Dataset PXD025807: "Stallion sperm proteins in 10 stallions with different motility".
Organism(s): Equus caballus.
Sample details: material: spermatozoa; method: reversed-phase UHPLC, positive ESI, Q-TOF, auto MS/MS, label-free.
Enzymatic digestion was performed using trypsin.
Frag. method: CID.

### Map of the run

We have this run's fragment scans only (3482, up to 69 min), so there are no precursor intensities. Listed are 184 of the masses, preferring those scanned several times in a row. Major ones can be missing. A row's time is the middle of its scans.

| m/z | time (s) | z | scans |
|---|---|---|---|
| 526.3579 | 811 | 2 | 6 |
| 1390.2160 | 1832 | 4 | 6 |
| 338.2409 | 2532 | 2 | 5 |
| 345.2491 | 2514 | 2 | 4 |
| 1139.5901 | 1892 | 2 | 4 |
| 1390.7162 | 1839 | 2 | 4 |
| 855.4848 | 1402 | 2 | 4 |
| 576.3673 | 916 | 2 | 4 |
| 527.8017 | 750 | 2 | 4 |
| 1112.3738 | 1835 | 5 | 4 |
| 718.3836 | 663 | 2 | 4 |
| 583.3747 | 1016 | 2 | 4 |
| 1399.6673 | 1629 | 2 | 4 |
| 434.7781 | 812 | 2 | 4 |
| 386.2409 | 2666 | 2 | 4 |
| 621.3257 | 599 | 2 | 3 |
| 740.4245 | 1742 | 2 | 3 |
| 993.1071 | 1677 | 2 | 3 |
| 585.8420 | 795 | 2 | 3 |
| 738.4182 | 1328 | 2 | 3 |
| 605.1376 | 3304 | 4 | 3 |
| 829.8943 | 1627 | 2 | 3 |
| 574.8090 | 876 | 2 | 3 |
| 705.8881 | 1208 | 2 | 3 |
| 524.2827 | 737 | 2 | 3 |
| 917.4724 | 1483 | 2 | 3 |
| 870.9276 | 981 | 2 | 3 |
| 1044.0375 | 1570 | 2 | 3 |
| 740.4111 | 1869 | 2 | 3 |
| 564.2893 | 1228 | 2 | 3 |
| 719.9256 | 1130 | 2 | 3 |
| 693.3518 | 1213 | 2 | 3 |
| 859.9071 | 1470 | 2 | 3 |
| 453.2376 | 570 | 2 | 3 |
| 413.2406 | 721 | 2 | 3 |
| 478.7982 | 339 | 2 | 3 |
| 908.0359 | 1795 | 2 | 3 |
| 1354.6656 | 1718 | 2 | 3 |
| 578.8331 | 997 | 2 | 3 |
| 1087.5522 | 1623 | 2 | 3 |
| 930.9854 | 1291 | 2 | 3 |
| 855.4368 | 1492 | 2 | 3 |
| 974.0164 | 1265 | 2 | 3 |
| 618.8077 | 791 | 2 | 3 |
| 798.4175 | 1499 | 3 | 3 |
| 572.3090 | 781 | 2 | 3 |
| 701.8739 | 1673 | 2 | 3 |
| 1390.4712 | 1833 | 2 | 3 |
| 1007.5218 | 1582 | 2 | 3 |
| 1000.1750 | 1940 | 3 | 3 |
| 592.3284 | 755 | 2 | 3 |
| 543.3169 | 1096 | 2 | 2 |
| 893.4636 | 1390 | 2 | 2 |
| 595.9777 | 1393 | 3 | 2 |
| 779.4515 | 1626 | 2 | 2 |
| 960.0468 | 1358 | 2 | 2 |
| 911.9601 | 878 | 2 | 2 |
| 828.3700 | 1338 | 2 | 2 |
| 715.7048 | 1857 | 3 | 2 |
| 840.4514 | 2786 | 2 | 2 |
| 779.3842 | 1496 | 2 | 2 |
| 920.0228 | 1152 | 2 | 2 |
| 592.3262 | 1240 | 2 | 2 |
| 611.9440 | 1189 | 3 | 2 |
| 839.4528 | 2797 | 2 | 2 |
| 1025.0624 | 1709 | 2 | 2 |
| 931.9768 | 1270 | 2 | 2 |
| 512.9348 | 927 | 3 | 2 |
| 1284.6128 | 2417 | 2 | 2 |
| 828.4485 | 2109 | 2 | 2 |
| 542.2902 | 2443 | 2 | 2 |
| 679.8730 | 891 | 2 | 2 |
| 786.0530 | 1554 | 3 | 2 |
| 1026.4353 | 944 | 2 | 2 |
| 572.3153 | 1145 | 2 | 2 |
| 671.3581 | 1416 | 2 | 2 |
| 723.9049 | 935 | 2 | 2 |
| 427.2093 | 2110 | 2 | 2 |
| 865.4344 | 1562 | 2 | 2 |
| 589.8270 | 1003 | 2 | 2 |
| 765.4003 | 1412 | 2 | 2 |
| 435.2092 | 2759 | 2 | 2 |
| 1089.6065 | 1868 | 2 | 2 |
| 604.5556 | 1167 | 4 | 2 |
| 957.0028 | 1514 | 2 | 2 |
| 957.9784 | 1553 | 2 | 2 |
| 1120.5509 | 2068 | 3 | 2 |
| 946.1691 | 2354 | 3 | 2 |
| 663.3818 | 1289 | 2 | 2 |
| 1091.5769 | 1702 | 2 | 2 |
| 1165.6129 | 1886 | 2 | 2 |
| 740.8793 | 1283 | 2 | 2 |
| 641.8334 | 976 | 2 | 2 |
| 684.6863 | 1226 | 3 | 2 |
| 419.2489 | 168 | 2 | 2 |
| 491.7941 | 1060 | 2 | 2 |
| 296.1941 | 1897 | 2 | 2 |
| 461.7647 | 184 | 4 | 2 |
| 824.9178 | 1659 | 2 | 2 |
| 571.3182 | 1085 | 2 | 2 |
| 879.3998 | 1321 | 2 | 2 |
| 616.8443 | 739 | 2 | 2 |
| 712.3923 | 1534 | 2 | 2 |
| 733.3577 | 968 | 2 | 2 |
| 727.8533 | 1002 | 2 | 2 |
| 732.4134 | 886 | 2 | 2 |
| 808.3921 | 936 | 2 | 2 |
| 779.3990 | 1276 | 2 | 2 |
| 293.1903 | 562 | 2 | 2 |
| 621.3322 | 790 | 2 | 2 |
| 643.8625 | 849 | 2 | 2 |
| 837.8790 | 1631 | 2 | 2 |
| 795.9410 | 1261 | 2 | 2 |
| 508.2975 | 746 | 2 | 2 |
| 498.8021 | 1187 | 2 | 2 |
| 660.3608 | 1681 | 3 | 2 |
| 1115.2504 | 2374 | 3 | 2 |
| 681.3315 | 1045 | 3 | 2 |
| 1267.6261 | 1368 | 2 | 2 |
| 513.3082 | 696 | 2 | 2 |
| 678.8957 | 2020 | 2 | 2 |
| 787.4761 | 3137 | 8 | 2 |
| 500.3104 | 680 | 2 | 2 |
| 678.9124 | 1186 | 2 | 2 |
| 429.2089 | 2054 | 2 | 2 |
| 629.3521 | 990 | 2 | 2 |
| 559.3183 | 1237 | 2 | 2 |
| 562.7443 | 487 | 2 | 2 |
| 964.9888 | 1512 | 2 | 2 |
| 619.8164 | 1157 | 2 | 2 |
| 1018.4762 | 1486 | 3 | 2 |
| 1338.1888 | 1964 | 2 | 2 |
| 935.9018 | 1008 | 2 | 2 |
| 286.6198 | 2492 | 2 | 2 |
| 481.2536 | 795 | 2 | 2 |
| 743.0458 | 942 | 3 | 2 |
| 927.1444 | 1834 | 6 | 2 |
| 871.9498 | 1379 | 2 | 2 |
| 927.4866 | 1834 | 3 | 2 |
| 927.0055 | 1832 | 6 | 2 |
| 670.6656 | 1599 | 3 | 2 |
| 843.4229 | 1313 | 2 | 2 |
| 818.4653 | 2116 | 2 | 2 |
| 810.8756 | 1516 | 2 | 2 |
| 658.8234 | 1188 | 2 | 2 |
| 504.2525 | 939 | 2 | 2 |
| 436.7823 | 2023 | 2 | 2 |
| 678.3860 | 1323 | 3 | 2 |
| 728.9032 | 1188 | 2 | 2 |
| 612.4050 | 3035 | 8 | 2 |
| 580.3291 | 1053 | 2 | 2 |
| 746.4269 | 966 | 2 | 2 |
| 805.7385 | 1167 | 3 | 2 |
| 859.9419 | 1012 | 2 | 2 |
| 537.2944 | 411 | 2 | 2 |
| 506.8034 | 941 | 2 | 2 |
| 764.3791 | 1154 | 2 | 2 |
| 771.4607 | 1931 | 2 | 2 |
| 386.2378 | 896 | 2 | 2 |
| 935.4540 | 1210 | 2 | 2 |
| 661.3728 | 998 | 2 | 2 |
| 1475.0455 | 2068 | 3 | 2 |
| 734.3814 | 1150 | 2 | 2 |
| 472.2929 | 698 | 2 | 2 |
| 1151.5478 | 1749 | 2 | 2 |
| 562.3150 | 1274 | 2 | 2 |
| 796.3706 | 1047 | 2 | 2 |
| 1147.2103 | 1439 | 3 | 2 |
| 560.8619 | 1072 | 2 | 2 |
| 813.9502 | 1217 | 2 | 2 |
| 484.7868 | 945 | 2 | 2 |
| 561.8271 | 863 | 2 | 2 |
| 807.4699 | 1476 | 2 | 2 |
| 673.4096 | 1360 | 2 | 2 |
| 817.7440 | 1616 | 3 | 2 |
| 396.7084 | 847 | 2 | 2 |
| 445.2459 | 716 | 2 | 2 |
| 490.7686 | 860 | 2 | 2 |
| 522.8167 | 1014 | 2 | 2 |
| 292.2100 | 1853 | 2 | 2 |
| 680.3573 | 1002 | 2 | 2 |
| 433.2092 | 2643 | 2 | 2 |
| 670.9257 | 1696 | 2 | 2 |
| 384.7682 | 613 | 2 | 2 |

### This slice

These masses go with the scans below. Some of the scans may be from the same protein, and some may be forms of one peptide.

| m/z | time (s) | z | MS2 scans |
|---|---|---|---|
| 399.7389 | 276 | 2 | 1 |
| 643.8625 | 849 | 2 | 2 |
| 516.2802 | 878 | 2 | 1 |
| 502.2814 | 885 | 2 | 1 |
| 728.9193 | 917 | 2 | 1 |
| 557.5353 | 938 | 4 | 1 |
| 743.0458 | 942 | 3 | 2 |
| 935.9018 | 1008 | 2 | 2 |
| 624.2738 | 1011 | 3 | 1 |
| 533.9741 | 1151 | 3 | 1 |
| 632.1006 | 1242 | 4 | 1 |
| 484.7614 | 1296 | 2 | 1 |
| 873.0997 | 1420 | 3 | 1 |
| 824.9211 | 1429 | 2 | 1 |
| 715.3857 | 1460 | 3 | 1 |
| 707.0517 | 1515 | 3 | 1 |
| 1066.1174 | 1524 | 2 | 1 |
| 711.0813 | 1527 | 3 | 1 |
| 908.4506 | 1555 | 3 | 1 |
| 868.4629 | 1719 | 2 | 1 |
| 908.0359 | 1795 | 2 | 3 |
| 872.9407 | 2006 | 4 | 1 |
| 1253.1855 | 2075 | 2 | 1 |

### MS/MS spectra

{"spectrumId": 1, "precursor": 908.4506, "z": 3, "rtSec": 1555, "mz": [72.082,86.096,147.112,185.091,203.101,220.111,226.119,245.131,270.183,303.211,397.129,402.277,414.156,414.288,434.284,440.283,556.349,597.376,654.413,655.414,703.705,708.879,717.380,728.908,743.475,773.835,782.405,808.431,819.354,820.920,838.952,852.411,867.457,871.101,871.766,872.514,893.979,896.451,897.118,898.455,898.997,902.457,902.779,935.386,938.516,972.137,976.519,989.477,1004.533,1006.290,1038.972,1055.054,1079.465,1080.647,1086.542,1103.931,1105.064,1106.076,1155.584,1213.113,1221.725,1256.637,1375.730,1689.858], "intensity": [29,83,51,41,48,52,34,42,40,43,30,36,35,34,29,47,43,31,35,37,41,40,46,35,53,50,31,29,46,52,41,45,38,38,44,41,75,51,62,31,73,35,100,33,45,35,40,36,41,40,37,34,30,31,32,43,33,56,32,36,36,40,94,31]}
Fragment assignments:
| m/z | ion |
|---|---|
| 72.082 | immonium V |
| 86.096 | immonium L/I |
| 147.112 | y1 |
| 303.211 | y2 |
| 397.129 | b4-NH3 |
| 402.277 | y3 |
| 414.156 | b4 |
| 743.475 | y6 |
| 872.514 | y7 |
| 902.457 | precursor-H2O^3 |
| 902.779 | precursor-NH3^3 |
| 935.386 | b9 |
| 938.516 | y16^2 |
| 1105.064 | y19^2 |
| 1155.584 | y20^2 |
| 1213.113 | y21^2 |
| 1256.637 | y22^2 |
Best candidate: NPSDTTTMSLIFANQTEEDILVRK
Assignment confidence: 90%

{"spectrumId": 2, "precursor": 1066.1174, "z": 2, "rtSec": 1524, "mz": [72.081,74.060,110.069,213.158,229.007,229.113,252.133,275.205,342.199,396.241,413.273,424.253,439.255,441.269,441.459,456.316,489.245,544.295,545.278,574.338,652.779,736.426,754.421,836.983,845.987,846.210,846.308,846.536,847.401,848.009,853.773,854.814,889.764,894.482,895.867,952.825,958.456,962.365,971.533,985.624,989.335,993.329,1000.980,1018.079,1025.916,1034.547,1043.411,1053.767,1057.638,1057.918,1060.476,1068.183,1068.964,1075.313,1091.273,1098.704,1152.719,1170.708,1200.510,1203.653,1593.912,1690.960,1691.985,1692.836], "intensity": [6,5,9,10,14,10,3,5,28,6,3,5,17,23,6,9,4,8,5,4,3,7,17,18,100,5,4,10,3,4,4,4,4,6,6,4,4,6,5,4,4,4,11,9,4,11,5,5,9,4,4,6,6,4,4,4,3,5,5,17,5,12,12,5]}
Fragment assignments:
| m/z | ion |
|---|---|
| 72.081 | immonium V |
| 74.060 | immonium T |
| 275.205 | y2 |
| 342.199 | b3 |
| 413.273 | a4 |
| 439.255 | int. ELVP |
| 441.269 | b4 |
| 736.426 | b7 |
| 836.983 | y16-H2O^2 |
| 845.987 | y16^2 |
| 1098.704 | y10 |
| 1593.912 | y15 |
| 1690.960 | y16 |
Best candidate: VELVPPTPAEIPTAIQSLKK
Assignment confidence: 90%

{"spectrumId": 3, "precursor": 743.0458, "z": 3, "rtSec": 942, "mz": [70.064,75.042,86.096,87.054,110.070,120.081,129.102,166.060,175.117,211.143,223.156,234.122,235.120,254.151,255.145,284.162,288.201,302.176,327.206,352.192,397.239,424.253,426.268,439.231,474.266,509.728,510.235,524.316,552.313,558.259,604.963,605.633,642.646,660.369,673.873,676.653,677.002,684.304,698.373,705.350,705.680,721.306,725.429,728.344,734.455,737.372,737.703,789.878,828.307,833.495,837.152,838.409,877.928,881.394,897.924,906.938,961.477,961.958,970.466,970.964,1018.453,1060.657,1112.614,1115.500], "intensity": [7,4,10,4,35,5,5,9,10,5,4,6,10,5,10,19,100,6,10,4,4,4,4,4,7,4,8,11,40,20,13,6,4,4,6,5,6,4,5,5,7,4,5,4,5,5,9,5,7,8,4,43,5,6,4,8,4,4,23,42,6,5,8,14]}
Fragment assignments:
| m/z | ion |
|---|---|
| 70.064 | immonium P |
| 86.096 | immonium L/I |
| 87.054 | immonium N |
| 110.070 | immonium H |
| 175.117 | y1 |
| 211.143 | int. PI |
| 284.162 | b3-H2O |
| 288.201 | y2 |
| 302.176 | b3 |
| 397.239 | b4-H2O |
| 424.253 | int. PIVN |
| 474.266 | y4 |
| 509.728 | y8^2 |
| 524.316 | a5 |
| 552.313 | b5 |
| 558.259 | y9^2 |
| 673.873 | b12^2 |
| 705.350 | y18^3 |
| 705.680 | y18^3 M+1 |
| 737.372 | precursor-NH3^3 |
| 737.703 | precursor-NH3^3 M+1 |
| 789.878 | y13^2 |
| 838.409 | y14^2 |
| 881.394 | y7 |
| 897.924 | y15-H2O^2 |
| 906.938 | y15^2 |
| 961.477 | b17-H2O^2 |
| 961.958 | b17-NH3^2 |
| 970.466 | b17^2 |
| 970.964 | b17^2 M+1 |
| 1018.453 | y8 |
| 1112.614 | b10 |
| 1115.500 | y9 |
Best candidate: LSTLHPIVNHPHYEDADLR
Assignment confidence: 99%

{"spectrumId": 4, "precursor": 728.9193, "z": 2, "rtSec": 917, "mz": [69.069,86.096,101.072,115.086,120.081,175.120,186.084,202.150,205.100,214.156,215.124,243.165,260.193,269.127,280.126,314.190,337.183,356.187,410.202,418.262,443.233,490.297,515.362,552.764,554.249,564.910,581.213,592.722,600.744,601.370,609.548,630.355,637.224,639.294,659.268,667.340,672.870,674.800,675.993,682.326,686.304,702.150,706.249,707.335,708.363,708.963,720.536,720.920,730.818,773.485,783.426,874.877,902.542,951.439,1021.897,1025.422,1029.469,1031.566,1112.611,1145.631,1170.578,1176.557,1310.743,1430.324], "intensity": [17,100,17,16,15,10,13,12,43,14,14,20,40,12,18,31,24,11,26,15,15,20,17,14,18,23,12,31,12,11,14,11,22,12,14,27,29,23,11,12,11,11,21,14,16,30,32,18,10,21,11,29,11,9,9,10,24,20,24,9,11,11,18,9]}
Fragment assignments:
| m/z | ion |
|---|---|
| 86.096 | immonium L/I |
| 260.193 | y2 |
| 418.262 | y4 |
| 667.340 | b6-NH3 |
| 773.485 | y7 |
| 783.426 | b7 |
| 902.542 | y8 |
| 1031.566 | y9 |
| 1310.743 | b12 |
Best candidate: IAQLEEVKQASIK
Assignment confidence: 99%

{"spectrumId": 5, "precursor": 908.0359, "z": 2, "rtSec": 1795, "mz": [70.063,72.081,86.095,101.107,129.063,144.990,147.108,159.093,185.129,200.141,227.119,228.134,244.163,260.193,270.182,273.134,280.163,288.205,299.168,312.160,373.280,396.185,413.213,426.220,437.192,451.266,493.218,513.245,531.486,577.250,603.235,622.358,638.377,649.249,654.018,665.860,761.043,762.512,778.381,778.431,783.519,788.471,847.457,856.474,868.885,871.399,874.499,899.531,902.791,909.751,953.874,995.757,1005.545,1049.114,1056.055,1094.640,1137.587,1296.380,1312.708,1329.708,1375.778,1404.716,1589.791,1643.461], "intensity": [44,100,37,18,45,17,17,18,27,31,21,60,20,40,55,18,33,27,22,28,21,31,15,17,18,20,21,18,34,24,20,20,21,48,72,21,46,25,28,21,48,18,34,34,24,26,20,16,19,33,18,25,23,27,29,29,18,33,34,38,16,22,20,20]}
Fragment assignments: none made
Best candidate: unknown

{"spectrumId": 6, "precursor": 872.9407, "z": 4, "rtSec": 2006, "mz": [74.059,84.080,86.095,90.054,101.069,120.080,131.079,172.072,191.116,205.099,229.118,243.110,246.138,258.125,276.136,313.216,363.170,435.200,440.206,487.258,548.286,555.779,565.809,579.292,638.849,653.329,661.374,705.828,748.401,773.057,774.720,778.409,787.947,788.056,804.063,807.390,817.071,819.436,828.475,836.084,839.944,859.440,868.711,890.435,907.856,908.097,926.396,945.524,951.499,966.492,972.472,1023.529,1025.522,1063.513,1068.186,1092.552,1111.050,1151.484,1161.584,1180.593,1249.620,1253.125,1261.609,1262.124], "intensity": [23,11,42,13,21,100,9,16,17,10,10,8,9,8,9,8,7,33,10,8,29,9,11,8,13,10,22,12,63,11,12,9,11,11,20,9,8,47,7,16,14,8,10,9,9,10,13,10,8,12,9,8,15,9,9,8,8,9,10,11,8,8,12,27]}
Fragment assignments:
| m/z | ion |
|---|---|
| 74.059 | immonium T |
| 84.080 | immonium K-NH3 |
| 86.095 | immonium L/I |
| 120.080 | immonium F |
| 172.072 | int. GGG |
| 205.099 | int. GF |
| 229.118 | int. DL |
| 276.136 | int. GFA |
| 435.200 | y3 |
| 487.258 | int. LLME |
| 548.286 | y4 |
| 555.779 | y10^2 |
| 653.329 | b12^2 |
| 661.374 | y5 |
| 748.401 | y6 |
| 774.720 | b22^3 |
| 819.436 | y7 |
| 839.944 | b15^2 |
| 859.440 | b8 |
| 966.492 | y8 |
| 1023.529 | y9 |
| 1025.522 | b18^2 |
| 1092.552 | y21^2 |
| 1111.050 | b21^2 |
| 1161.584 | b22^2 |
| 1253.125 | b25-H2O^2 |
| 1262.124 | b25^2 |
Best candidate: KLADLC[Carbamidomethyl]TGLQ[Deamidated]GFLIFHSFGGGTGSGFASLLMER
Assignment confidence: 65%
Also possible: KLADLC[Carbamidomethyl]TGLQGFLIFHSFGGGTGSGFASLLMER with an M+1 precursor 10%

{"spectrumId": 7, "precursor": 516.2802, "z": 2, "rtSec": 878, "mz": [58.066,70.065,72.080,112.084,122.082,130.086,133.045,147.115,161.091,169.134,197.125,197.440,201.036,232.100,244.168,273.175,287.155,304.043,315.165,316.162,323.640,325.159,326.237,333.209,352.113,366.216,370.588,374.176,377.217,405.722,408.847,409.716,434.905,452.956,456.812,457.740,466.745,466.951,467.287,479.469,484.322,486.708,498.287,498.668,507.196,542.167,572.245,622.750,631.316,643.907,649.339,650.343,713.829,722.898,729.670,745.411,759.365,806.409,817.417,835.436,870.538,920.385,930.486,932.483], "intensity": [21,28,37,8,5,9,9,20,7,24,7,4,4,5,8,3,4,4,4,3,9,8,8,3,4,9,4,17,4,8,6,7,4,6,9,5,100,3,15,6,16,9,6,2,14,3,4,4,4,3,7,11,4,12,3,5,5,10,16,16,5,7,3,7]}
Fragment assignments:
| m/z | ion |
|---|---|
| 70.065 | immonium P |
| 72.080 | immonium V |
| 130.086 | y1-NH3 |
| 147.115 | y1 |
| 169.134 | a2 |
| 197.125 | b2 |
| 315.165 | int. SVQ |
| 316.162 | y6-H2O^2 |
| 333.209 | y3 |
| 409.716 | y8-NH3^2 |
| 457.740 | y9-H2O^2 |
| 466.745 | y9^2 |
| 631.316 | y6-H2O |
| 649.339 | y6 |
| 817.417 | y8-H2O |
| 835.436 | y8 |
| 932.483 | y9 |
Best candidate: VPSVQMGSVK
Assignment confidence: 95%

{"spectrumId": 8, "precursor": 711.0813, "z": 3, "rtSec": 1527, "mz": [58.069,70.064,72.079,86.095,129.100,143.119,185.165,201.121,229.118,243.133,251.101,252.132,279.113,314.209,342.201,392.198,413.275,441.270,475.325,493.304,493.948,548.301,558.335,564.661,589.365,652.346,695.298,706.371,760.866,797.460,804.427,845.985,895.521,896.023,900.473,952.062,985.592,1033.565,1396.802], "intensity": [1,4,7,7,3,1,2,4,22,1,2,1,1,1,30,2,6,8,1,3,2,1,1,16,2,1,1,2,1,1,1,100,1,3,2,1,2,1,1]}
Same neutral mass as scan 2, in a different charge state and at about the same time. Recurring here: that scan's b3, b4 and y16^2.
Fragment assignments:
| m/z | ion |
|---|---|
| 70.064 | immonium P |
| 72.079 | immonium V |
| 86.095 | immonium L/I |
| 129.100 | y1-H2O |
| 201.121 | a2 |
| 229.118 | b2 |
| 243.133 | int. EL |
| 314.209 | a3 |
| 342.201 | b3 |
| 413.275 | a4 |
| 441.270 | b4 |
| 475.325 | y4 |
| 493.304 | y9^2 |
| 797.460 | y15^2 |
| 845.985 | y16^2 |
| 895.521 | y17^2 |
| 896.023 | y17^2 M+1 |
| 952.062 | y18^2 |
| 985.592 | y9 |
Best candidate: VELVPPTPAEIPTAIQSLKK
Assignment confidence: 90%

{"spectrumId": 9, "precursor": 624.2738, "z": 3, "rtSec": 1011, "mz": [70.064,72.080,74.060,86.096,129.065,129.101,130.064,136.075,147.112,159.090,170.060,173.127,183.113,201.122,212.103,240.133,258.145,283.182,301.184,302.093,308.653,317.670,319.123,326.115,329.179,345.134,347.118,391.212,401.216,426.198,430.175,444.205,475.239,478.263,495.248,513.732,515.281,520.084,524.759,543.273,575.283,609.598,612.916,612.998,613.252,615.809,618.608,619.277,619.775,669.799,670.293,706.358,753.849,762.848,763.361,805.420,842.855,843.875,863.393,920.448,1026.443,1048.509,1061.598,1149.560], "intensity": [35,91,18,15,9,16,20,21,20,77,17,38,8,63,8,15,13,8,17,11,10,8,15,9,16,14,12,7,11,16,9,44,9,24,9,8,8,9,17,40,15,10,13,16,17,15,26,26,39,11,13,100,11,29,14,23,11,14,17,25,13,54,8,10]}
Fragment assignments:
| m/z | ion |
|---|---|
| 70.064 | immonium P |
| 72.080 | immonium V |
| 74.060 | y1^2 |
| 129.101 | y1-H2O |
| 136.075 | immonium Y |
| 147.112 | y1 |
| 159.090 | immonium W |
| 308.653 | y5-NH3^2 |
| 319.123 | a2 |
| 347.118 | b2 |
| 513.732 | y8^2 |
| 618.608 | precursor-NH3^3 |
| 619.277 | y10^2 |
| 619.775 | y10^2 M+1 |
| 669.799 | y11^2 |
| 753.849 | y13-H2O^2 |
| 762.848 | y13^2 |
| 842.855 | y14^2 |
| 863.393 | y7 |
| 1026.443 | y8 |
Best candidate: WC[Carbamidomethyl]SVTPNYDDDKGWK
Assignment confidence: 99%
Further peaks fit a co-eluting peptide: VTGADVPMPYAK, charge 2, m/z 624.82; its peaks: b2 201.122, b3 258.145, b4 329.179, b5 444.205, y4 478.263, b6 543.273, y6 706.358, y7 805.420, y8 920.448, y10 1048.509, y11 1149.560

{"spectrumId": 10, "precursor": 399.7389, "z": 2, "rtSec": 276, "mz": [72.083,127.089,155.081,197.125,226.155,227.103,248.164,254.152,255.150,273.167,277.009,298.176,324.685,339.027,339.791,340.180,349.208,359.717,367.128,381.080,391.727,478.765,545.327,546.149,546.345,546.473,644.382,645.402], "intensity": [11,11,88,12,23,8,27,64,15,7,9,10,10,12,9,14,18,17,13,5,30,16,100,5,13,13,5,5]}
Fragment assignments:
| m/z | ion |
|---|---|
| 155.081 | b2 |
| 226.155 | a3 |
| 248.164 | y2 |
| 254.152 | b3 |
| 273.167 | y5^2 |
| 298.176 | int. PVT |
| 349.208 | y3 |
| 545.327 | y5 |
Best candidate: GPVPVTTK
Assignment confidence: 80%

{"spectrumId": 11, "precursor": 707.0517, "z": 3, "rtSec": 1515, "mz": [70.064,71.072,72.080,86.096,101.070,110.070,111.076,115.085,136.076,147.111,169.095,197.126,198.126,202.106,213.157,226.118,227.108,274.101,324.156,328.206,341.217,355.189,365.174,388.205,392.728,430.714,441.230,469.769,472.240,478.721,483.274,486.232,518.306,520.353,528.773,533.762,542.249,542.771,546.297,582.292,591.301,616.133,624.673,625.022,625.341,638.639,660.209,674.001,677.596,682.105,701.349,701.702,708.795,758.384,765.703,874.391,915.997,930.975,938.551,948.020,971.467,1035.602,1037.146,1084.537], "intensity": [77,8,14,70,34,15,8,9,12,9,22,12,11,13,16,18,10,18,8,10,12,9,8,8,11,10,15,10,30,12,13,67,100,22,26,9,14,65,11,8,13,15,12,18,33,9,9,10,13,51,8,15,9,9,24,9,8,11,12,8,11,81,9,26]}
Fragment assignments:
| m/z | ion |
|---|---|
| 70.064 | immonium P |
| 86.096 | immonium L/I |
| 101.070 | immonium Q |
| 147.111 | y1 |
| 198.126 | a2 |
| 226.118 | b2 |
| 324.156 | int. PPE |
| 486.232 | b8^2 |
| 518.306 | y9^2 |
| 533.762 | b9-H2O^2 |
| 542.771 | b9^2 |
| 582.292 | b10-H2O^2 |
| 591.301 | b10^2 |
| 938.551 | y8 |
| 971.467 | b8 |
| 1035.602 | y9 |
| 1084.537 | b9 |
Best candidate: PQTDKQIC[Carbamidomethyl]IPPELPELLK
Assignment confidence: 90%

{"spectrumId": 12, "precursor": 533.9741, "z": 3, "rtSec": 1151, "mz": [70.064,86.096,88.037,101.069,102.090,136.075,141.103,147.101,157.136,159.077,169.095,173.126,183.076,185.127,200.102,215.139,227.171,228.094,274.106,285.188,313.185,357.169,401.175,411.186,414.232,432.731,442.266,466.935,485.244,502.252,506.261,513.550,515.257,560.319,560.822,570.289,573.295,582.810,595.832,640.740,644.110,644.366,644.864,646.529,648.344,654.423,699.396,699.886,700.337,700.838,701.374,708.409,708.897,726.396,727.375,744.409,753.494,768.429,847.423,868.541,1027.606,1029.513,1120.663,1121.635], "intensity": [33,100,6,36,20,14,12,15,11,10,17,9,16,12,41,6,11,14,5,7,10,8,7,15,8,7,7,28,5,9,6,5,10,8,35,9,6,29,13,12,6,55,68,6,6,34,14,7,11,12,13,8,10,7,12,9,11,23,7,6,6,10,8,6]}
Fragment assignments:
| m/z | ion |
|---|---|
| 70.064 | immonium P |
| 86.096 | immonium L/I |
| 101.069 | immonium Q |
| 136.075 | immonium Y |
| 157.136 | a2 |
| 185.127 | b2 |
| 285.188 | a3 |
| 313.185 | b3 |
| 442.266 | y4-H2O |
| 560.319 | y10^2 |
| 595.832 | y11^2 |
| 644.366 | y12^2 |
| 644.864 | y12^2 M+1 |
| 699.396 | y13-H2O^2 |
| 699.886 | y13-NH3^2 |
Best candidate: LAQPAPYSAIKEAIK
Assignment confidence: 90%

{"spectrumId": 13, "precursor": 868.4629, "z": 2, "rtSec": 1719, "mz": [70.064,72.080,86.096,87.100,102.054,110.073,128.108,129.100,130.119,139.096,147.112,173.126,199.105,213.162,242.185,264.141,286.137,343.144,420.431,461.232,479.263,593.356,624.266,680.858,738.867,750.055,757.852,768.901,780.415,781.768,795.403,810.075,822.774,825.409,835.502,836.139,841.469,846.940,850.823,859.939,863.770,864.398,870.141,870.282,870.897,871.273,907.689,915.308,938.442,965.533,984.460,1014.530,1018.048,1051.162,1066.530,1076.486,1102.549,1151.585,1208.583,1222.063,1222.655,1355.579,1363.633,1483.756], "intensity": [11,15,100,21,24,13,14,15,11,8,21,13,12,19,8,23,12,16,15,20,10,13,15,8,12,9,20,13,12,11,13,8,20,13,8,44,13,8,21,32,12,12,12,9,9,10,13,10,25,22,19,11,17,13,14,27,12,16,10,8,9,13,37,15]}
Fragment assignments: none made
Best candidate: none found

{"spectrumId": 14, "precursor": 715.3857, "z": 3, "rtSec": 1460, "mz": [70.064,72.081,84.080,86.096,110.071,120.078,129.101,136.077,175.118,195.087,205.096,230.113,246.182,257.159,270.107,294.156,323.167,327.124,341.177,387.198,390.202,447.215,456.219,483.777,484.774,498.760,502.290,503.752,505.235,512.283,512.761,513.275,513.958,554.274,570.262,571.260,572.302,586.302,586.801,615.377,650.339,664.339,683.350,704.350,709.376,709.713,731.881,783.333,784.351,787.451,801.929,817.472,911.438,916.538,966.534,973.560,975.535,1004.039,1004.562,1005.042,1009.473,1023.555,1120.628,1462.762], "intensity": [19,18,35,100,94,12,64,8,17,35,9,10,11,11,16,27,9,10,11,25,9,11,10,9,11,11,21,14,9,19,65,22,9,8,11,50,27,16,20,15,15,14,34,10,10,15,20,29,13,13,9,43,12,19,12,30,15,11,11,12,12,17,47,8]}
Fragment assignments:
| m/z | ion |
|---|---|
| 70.064 | immonium P |
| 72.081 | immonium V |
| 84.080 | immonium K-NH3 |
| 86.096 | immonium L/I |
| 110.071 | immonium H |
| 120.078 | immonium F |
| 136.077 | immonium Y |
| 175.118 | y1 |
| 195.087 | b2 |
| 205.096 | int. FG |
| 257.159 | y2-NH3 |
| 294.156 | b3 |
| 341.177 | int. PDK |
| 447.215 | b8-H2O^2 |
| 456.219 | b8^2 |
| 502.290 | y4 |
| 503.752 | b9-H2O^2 |
| 512.761 | b9^2 |
| 571.260 | b5 |
| 586.302 | b10^2 |
| 586.801 | b10^2 M+1 |
| 615.377 | y5 |
| 664.339 | b12^2 |
| 709.376 | precursor-H2O^3 |
| 709.713 | precursor-NH3^3 |
| 783.333 | b7 |
| 787.451 | y14^2 |
| 817.472 | y7 |
| 911.438 | b8 |
| 916.538 | y8 |
| 966.534 | y17-H2O^2 |
| 973.560 | y9 |
| 975.535 | y17^2 |
| 1004.039 | y18^2 |
| 1120.628 | y10 |
Best candidate: HGVYNPDKIFGVTTLDIVR
Assignment confidence: 99%

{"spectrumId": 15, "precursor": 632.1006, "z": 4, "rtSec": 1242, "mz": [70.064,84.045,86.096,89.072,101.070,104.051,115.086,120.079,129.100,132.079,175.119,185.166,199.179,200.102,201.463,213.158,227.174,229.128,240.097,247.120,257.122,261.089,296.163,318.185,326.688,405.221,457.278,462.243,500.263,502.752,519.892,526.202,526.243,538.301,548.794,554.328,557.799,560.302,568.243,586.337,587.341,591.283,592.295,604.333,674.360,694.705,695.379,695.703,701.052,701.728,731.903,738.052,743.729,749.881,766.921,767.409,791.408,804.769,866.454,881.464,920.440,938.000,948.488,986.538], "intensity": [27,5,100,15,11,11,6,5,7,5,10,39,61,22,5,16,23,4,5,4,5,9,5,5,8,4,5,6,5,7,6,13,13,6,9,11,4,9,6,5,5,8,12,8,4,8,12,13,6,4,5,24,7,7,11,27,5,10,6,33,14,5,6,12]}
Fragment assignments:
| m/z | ion |
|---|---|
| 70.064 | immonium P |
| 84.045 | immonium E-H2O |
| 86.096 | immonium L/I |
| 101.070 | immonium Q |
| 120.079 | immonium F |
| 199.179 | a2 |
| 227.174 | b2 |
| 462.243 | int. PVHQ |
| 554.328 | b5 |
| 557.799 | y20^4 |
| 804.769 | y22^3 |
| 866.454 | y8 |
| 881.464 | y16^2 |
| 938.000 | y17^2 |
| 986.538 | y18^2 |
Best candidate: LLAQQPLPVHQPHSLVSEGFTVK
Assignment confidence: 90%

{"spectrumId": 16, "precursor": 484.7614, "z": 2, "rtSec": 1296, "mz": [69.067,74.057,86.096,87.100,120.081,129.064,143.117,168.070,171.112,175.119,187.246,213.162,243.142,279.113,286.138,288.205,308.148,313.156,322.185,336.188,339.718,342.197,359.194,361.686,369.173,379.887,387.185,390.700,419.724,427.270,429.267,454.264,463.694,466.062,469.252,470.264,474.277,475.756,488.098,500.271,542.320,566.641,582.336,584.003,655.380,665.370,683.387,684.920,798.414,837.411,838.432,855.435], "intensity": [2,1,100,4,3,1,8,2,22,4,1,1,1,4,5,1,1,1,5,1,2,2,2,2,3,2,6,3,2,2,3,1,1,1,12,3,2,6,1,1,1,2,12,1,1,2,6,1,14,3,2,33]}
Fragment assignments:
| m/z | ion |
|---|---|
| 86.096 | immonium L/I |
| 87.100 | immonium L/I M+1 |
| 120.081 | immonium F |
| 143.117 | a2 |
| 171.112 | b2 |
| 175.119 | y1 |
| 286.138 | b3 |
| 322.185 | y2 |
| 342.197 | y5^2 |
| 359.194 | a4 |
| 369.173 | b4-H2O |
| 387.185 | b4 |
| 390.700 | y6-H2O^2 |
| 469.252 | y3 |
| 475.756 | precursor-H2O^2 |
| 500.271 | b5 |
| 582.336 | y4 |
| 665.370 | y5-H2O |
| 683.387 | y5 |
| 798.414 | y6 |
| 837.411 | y7-H2O |
| 855.435 | y7 |
Best candidate: IGDTIFFR
Assignment confidence: 99%

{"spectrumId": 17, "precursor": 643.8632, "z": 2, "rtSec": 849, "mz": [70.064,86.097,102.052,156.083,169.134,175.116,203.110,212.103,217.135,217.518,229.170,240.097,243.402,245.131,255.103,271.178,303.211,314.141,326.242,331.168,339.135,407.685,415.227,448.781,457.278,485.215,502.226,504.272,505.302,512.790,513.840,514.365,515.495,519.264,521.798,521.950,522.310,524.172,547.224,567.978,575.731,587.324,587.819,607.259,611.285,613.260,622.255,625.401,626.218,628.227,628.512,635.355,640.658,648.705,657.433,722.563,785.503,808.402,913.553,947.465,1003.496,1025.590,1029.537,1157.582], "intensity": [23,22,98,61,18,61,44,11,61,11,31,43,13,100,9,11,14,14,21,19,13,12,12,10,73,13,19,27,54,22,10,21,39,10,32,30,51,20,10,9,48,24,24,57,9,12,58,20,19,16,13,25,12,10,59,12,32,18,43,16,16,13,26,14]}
Fragment assignments:
| m/z | ion |
|---|---|
| 86.097 | immonium L/I |
| 175.116 | y1 |
| 217.135 | a2 |
| 245.131 | b2 |
| 303.211 | y2 |
| 314.141 | int. QQG |
| 457.278 | y8^2 |
| 485.215 | b4-NH3 |
| 502.226 | b4 |
| 512.790 | y9-H2O^2 |
| 521.798 | y9^2 |
| 587.324 | y10^2 |
| 613.260 | b5-NH3 |
| 635.355 | precursor-NH3^2 |
| 657.433 | y6 |
| 785.503 | y7 |
| 913.553 | y8 |
| 1025.590 | y9-NH3 |
Best candidate: LMEQQGALLKR
Assignment confidence: 99%

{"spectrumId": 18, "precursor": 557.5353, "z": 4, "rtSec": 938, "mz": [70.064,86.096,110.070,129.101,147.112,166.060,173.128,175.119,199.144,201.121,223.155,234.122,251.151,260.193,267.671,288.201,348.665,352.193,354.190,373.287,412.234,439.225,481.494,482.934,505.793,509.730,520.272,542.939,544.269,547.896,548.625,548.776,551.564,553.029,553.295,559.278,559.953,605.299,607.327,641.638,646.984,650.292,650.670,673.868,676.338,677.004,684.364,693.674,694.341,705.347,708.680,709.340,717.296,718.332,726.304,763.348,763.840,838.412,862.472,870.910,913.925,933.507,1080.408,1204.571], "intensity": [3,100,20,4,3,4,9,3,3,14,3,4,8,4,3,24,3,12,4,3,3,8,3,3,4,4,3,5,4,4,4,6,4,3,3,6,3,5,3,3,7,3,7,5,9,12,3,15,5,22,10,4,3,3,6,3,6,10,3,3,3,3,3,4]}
The same neutral mass as scan 3, in a different charge state and at about the same time. The peaks in common include that scan's b12^2, y1, y2, y8^2, y14^2 and y18^3.
Fragment assignments:
| m/z | ion |
|---|---|
| 70.064 | immonium P |
| 86.096 | immonium L/I |
| 110.070 | immonium H |
| 173.128 | a2 |
| 175.119 | y1 |
| 201.121 | b2 |
| 223.155 | int. LH-CO |
| 251.151 | int. LH |
| 288.201 | y2 |
| 439.225 | int. STLH |
| 509.730 | y8^2 |
| 553.029 | precursor-H2O^4 |
| 559.278 | y14^3 |
| 673.868 | b12^2 |
| 676.338 | y17^3 |
| 705.347 | y18^3 |
| 718.332 | y6 |
| 838.412 | y14^2 |
Best candidate: LSTLHPIVNHPHYEDADLR
Assignment confidence: 90%

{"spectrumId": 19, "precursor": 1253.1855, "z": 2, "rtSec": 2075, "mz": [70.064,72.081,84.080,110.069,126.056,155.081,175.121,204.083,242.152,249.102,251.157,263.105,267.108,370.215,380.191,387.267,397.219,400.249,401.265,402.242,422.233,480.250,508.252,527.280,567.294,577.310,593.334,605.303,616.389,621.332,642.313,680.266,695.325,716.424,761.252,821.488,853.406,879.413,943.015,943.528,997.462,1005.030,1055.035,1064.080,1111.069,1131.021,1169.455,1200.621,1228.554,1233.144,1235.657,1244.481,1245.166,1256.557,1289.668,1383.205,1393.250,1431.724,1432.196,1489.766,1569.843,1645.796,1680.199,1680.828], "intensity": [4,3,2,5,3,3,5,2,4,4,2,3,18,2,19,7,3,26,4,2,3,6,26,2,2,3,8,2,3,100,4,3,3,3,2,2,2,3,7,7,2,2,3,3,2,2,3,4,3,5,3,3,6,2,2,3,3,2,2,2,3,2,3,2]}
Fragment assignments:
| m/z | ion |
|---|---|
| 70.064 | immonium P |
| 72.081 | immonium V |
| 110.069 | immonium H |
| 155.081 | int. PG |
| 175.121 | y1 |
| 249.102 | b2-H2O |
| 267.108 | b2 |
| 380.191 | b3 |
| 387.267 | y3 |
| 480.250 | a4 |
| 508.252 | b4 |
| 593.334 | a5 |
| 621.332 | b5 |
| 716.424 | y6 |
| 943.015 | y17^2 |
| 1569.843 | b14 |
Best candidate: [Acetyl]-SHIQIPPGLTELLQGYTVEVLR
Assignment confidence: 90%

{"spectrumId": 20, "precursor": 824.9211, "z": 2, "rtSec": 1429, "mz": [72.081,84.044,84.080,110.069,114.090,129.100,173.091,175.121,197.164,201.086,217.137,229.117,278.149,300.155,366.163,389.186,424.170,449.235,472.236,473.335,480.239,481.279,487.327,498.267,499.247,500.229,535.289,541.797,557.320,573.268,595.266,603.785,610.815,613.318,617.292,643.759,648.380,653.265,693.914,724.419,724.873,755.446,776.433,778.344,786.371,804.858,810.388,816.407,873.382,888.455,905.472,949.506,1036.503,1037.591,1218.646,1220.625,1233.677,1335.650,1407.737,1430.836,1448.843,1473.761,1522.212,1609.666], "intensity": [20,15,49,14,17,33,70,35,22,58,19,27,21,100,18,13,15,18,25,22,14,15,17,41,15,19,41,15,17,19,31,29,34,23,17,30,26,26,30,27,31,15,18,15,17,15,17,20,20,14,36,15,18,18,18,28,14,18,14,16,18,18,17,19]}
Fragment assignments:
| m/z | ion |
|---|---|
| 72.081 | immonium V |
| 84.044 | immonium E-H2O |
| 84.080 | immonium K-NH3 |
| 129.100 | y1-H2O |
| 173.091 | a2 |
| 201.086 | b2 |
| 278.149 | y2 |
| 300.155 | b3 |
| 389.186 | y3-H2O |
| 472.236 | a5 |
| 500.229 | b5 |
| 535.289 | y4 |
| 610.815 | y10^2 |
| 613.318 | b6 |
| 648.380 | y5 |
| 724.873 | y12^2 |
| 776.433 | y6 |
| 816.407 | precursor-NH3^2 |
| 873.382 | b8 |
| 888.455 | y7-NH3 |
| 905.472 | y7 |
| 1036.503 | y8 |
| 1220.625 | y10 |
Best candidate: AEVEAIMEQLKEMK
Assignment confidence: 90%

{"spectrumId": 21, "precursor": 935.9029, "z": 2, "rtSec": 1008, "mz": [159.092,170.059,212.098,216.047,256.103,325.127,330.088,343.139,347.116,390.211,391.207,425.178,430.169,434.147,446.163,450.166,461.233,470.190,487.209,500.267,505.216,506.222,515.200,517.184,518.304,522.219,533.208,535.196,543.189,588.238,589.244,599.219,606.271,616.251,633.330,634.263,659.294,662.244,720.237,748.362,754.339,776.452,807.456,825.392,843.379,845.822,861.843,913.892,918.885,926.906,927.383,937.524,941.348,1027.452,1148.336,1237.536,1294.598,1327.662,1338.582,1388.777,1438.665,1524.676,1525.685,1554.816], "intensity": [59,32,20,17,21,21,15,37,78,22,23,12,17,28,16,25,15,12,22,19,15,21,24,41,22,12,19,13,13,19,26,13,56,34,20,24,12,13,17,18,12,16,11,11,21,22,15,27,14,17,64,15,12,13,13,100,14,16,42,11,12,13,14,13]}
Fragment assignments:
| m/z | ion |
|---|---|
| 159.092 | immonium W |
| 347.116 | b2 |
| 390.211 | y3 |
| 434.147 | b3 |
| 505.216 | y8-NH3^2 |
| 515.200 | b4-H2O |
| 518.304 | y4 |
| 533.208 | b4 |
| 616.251 | b5-H2O |
| 633.330 | y5 |
| 634.263 | b5 |
| 720.237 | int. PNYDDD |
| 748.362 | y6 |
| 754.339 | y13-NH3^2 |
| 926.906 | precursor-H2O^2 |
| 927.383 | precursor-NH3^2 |
| 1237.536 | y10 |
| 1338.582 | y11 |
| 1524.676 | y13 |
| 1525.685 | y13 M+1 |
Best candidate: WC[Carbamidomethyl]SVTPNYDDDKGWK
Assignment confidence: 99%

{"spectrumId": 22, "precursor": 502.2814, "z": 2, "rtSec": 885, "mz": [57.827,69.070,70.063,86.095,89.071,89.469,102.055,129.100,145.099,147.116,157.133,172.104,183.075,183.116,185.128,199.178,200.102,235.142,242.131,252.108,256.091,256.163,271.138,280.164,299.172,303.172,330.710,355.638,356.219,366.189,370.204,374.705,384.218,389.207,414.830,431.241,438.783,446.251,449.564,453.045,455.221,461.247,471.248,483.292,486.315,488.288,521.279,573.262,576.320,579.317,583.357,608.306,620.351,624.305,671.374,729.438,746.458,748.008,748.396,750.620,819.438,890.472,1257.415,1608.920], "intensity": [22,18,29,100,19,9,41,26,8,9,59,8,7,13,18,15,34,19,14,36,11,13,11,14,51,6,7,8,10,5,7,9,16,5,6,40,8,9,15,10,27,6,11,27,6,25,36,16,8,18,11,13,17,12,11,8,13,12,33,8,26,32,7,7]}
Fragment assignments:
| m/z | ion |
|---|---|
| 86.095 | immonium L/I |
| 157.133 | a2 |
| 185.128 | b2 |
| 256.163 | b3 |
| 271.138 | int. AAQ |
| 303.172 | y2 |
| 366.189 | y6-NH3^2 |
| 370.204 | int. AAQV |
| 374.705 | y6^2 |
| 384.218 | b4 |
| 483.292 | b5 |
| 521.279 | y4 |
| 620.351 | y5 |
| 748.396 | y6 |
| 819.438 | y7 |
| 890.472 | y8 |
Best candidate: IAAQVFAQR
Assignment confidence: 90%

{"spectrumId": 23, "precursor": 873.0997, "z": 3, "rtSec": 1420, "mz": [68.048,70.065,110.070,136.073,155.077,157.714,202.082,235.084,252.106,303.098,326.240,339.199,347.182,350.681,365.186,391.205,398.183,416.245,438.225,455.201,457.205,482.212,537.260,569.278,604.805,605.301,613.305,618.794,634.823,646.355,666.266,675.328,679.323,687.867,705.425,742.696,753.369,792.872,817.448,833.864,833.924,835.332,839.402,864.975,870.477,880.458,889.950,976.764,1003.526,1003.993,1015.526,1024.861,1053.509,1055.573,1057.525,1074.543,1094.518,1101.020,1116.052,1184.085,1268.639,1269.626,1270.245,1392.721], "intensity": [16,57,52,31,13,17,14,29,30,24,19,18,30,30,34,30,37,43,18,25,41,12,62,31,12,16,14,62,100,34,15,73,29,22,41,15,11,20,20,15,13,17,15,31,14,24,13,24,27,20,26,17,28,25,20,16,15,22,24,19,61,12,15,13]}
Fragment assignments:
| m/z | ion |
|---|---|
| 70.065 | immonium P |
| 110.070 | immonium H |
| 136.073 | immonium Y |
| 235.084 | b2-NH3 |
| 252.106 | b2 |
| 339.199 | int. PQL |
| 347.182 | b3-H2O |
| 365.186 | b3 |
| 398.183 | int. PHY |
| 537.260 | b9^2 |
| 613.305 | b5 |
| 618.794 | b10^2 |
| 634.823 | y11^2 |
| 675.328 | b11^2 |
| 839.402 | b7 |
| 880.458 | y7 |
| 889.950 | y15^2 |
| 1053.509 | y18^2 |
| 1268.639 | y11 |
Best candidate: HNLFTPEPHYIPGYAGFYPQLR
Assignment confidence: 90%

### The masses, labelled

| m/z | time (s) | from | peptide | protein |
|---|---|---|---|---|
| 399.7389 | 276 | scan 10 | GPVPVTTK (uncertain) | IQ domain-containing protein N (A0A9L0S995), if the peptide is right |
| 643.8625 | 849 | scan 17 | LMEQQGALLKR | ODF2 |
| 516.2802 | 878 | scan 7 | VPSVQMGSVK | IQ domain-containing protein N (A0A9L0S995) |
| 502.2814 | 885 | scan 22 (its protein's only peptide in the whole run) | IAAQVFAQR | RSPH3 (rests on one peptide) |
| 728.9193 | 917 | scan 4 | IAQLEEVKQASIK | ATP5PB |
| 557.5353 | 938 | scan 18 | LSTLHPIVNHPHYEDADLR | DPY19L2 |
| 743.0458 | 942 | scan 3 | LSTLHPIVNHPHYEDADLR | DPY19L2 |
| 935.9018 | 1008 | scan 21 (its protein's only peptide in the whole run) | WC[Carbamidomethyl]SVTPNYDDDKGWK | Fibronectin type-II domain-containing protein (A0A3Q2IDD1) (rests on one peptide) |
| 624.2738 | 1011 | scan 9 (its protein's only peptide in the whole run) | WC[Carbamidomethyl]SVTPNYDDDKGWK | Fibronectin type-II domain-containing protein (A0A3Q2IDD1) (rests on one peptide) |
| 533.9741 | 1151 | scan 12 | LAQPAPYSAIKEAIK | GAPDHS |
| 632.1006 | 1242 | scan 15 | LLAQQPLPVHQPHSLVSEGFTVK | PACRG |
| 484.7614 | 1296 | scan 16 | IGDTIFFR | CYB5R2 |
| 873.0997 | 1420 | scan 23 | HNLFTPEPHYIPGYAGFYPQLR | CIMIP2A |
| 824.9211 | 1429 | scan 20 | AEVEAIMEQLKEMK | ODF2 |
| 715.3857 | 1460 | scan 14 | HGVYNPDKIFGVTTLDIVR | MDH2 |
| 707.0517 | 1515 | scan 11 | PQTDKQIC[Carbamidomethyl]IPPELPELLK | ROPN1 |
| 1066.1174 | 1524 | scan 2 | VELVPPTPAEIPTAIQSLKK | ATP synthase subunit (F7BYD1) |
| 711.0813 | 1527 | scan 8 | VELVPPTPAEIPTAIQSLKK | ATP synthase subunit (F7BYD1) |
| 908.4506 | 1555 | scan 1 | NPSDTTTMSLIFANQTEEDILVRK | CYB5R2 |
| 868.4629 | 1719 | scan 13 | unknown | - |
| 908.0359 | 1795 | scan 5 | unknown | - |
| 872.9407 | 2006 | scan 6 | KLADLC[Carbamidomethyl]TGLQ[Deamidated]GFLIFHSFGGGTGSGFASLLMER (uncertain) | Tubulin alpha chain (A0A3Q2HH45), if the peptide is right |
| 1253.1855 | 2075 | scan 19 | [Acetyl]-SHIQIPPGLTELLQGYTVEVLR | PRKAR2A |

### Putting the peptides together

- Scans 1 and 16: 2 peptides of NADH-cytochrome b5 reductase (CYB5R2, A0A9L0TM57). These scans cover residues 140-147 and 201-224 of its 305 residues.
- Scans 17 and 20: 2 peptides of Outer dense fiber protein 2 (ODF2, A0A3Q2H439). These scans cover residues 369-379 and 462-475 of its 912 residues.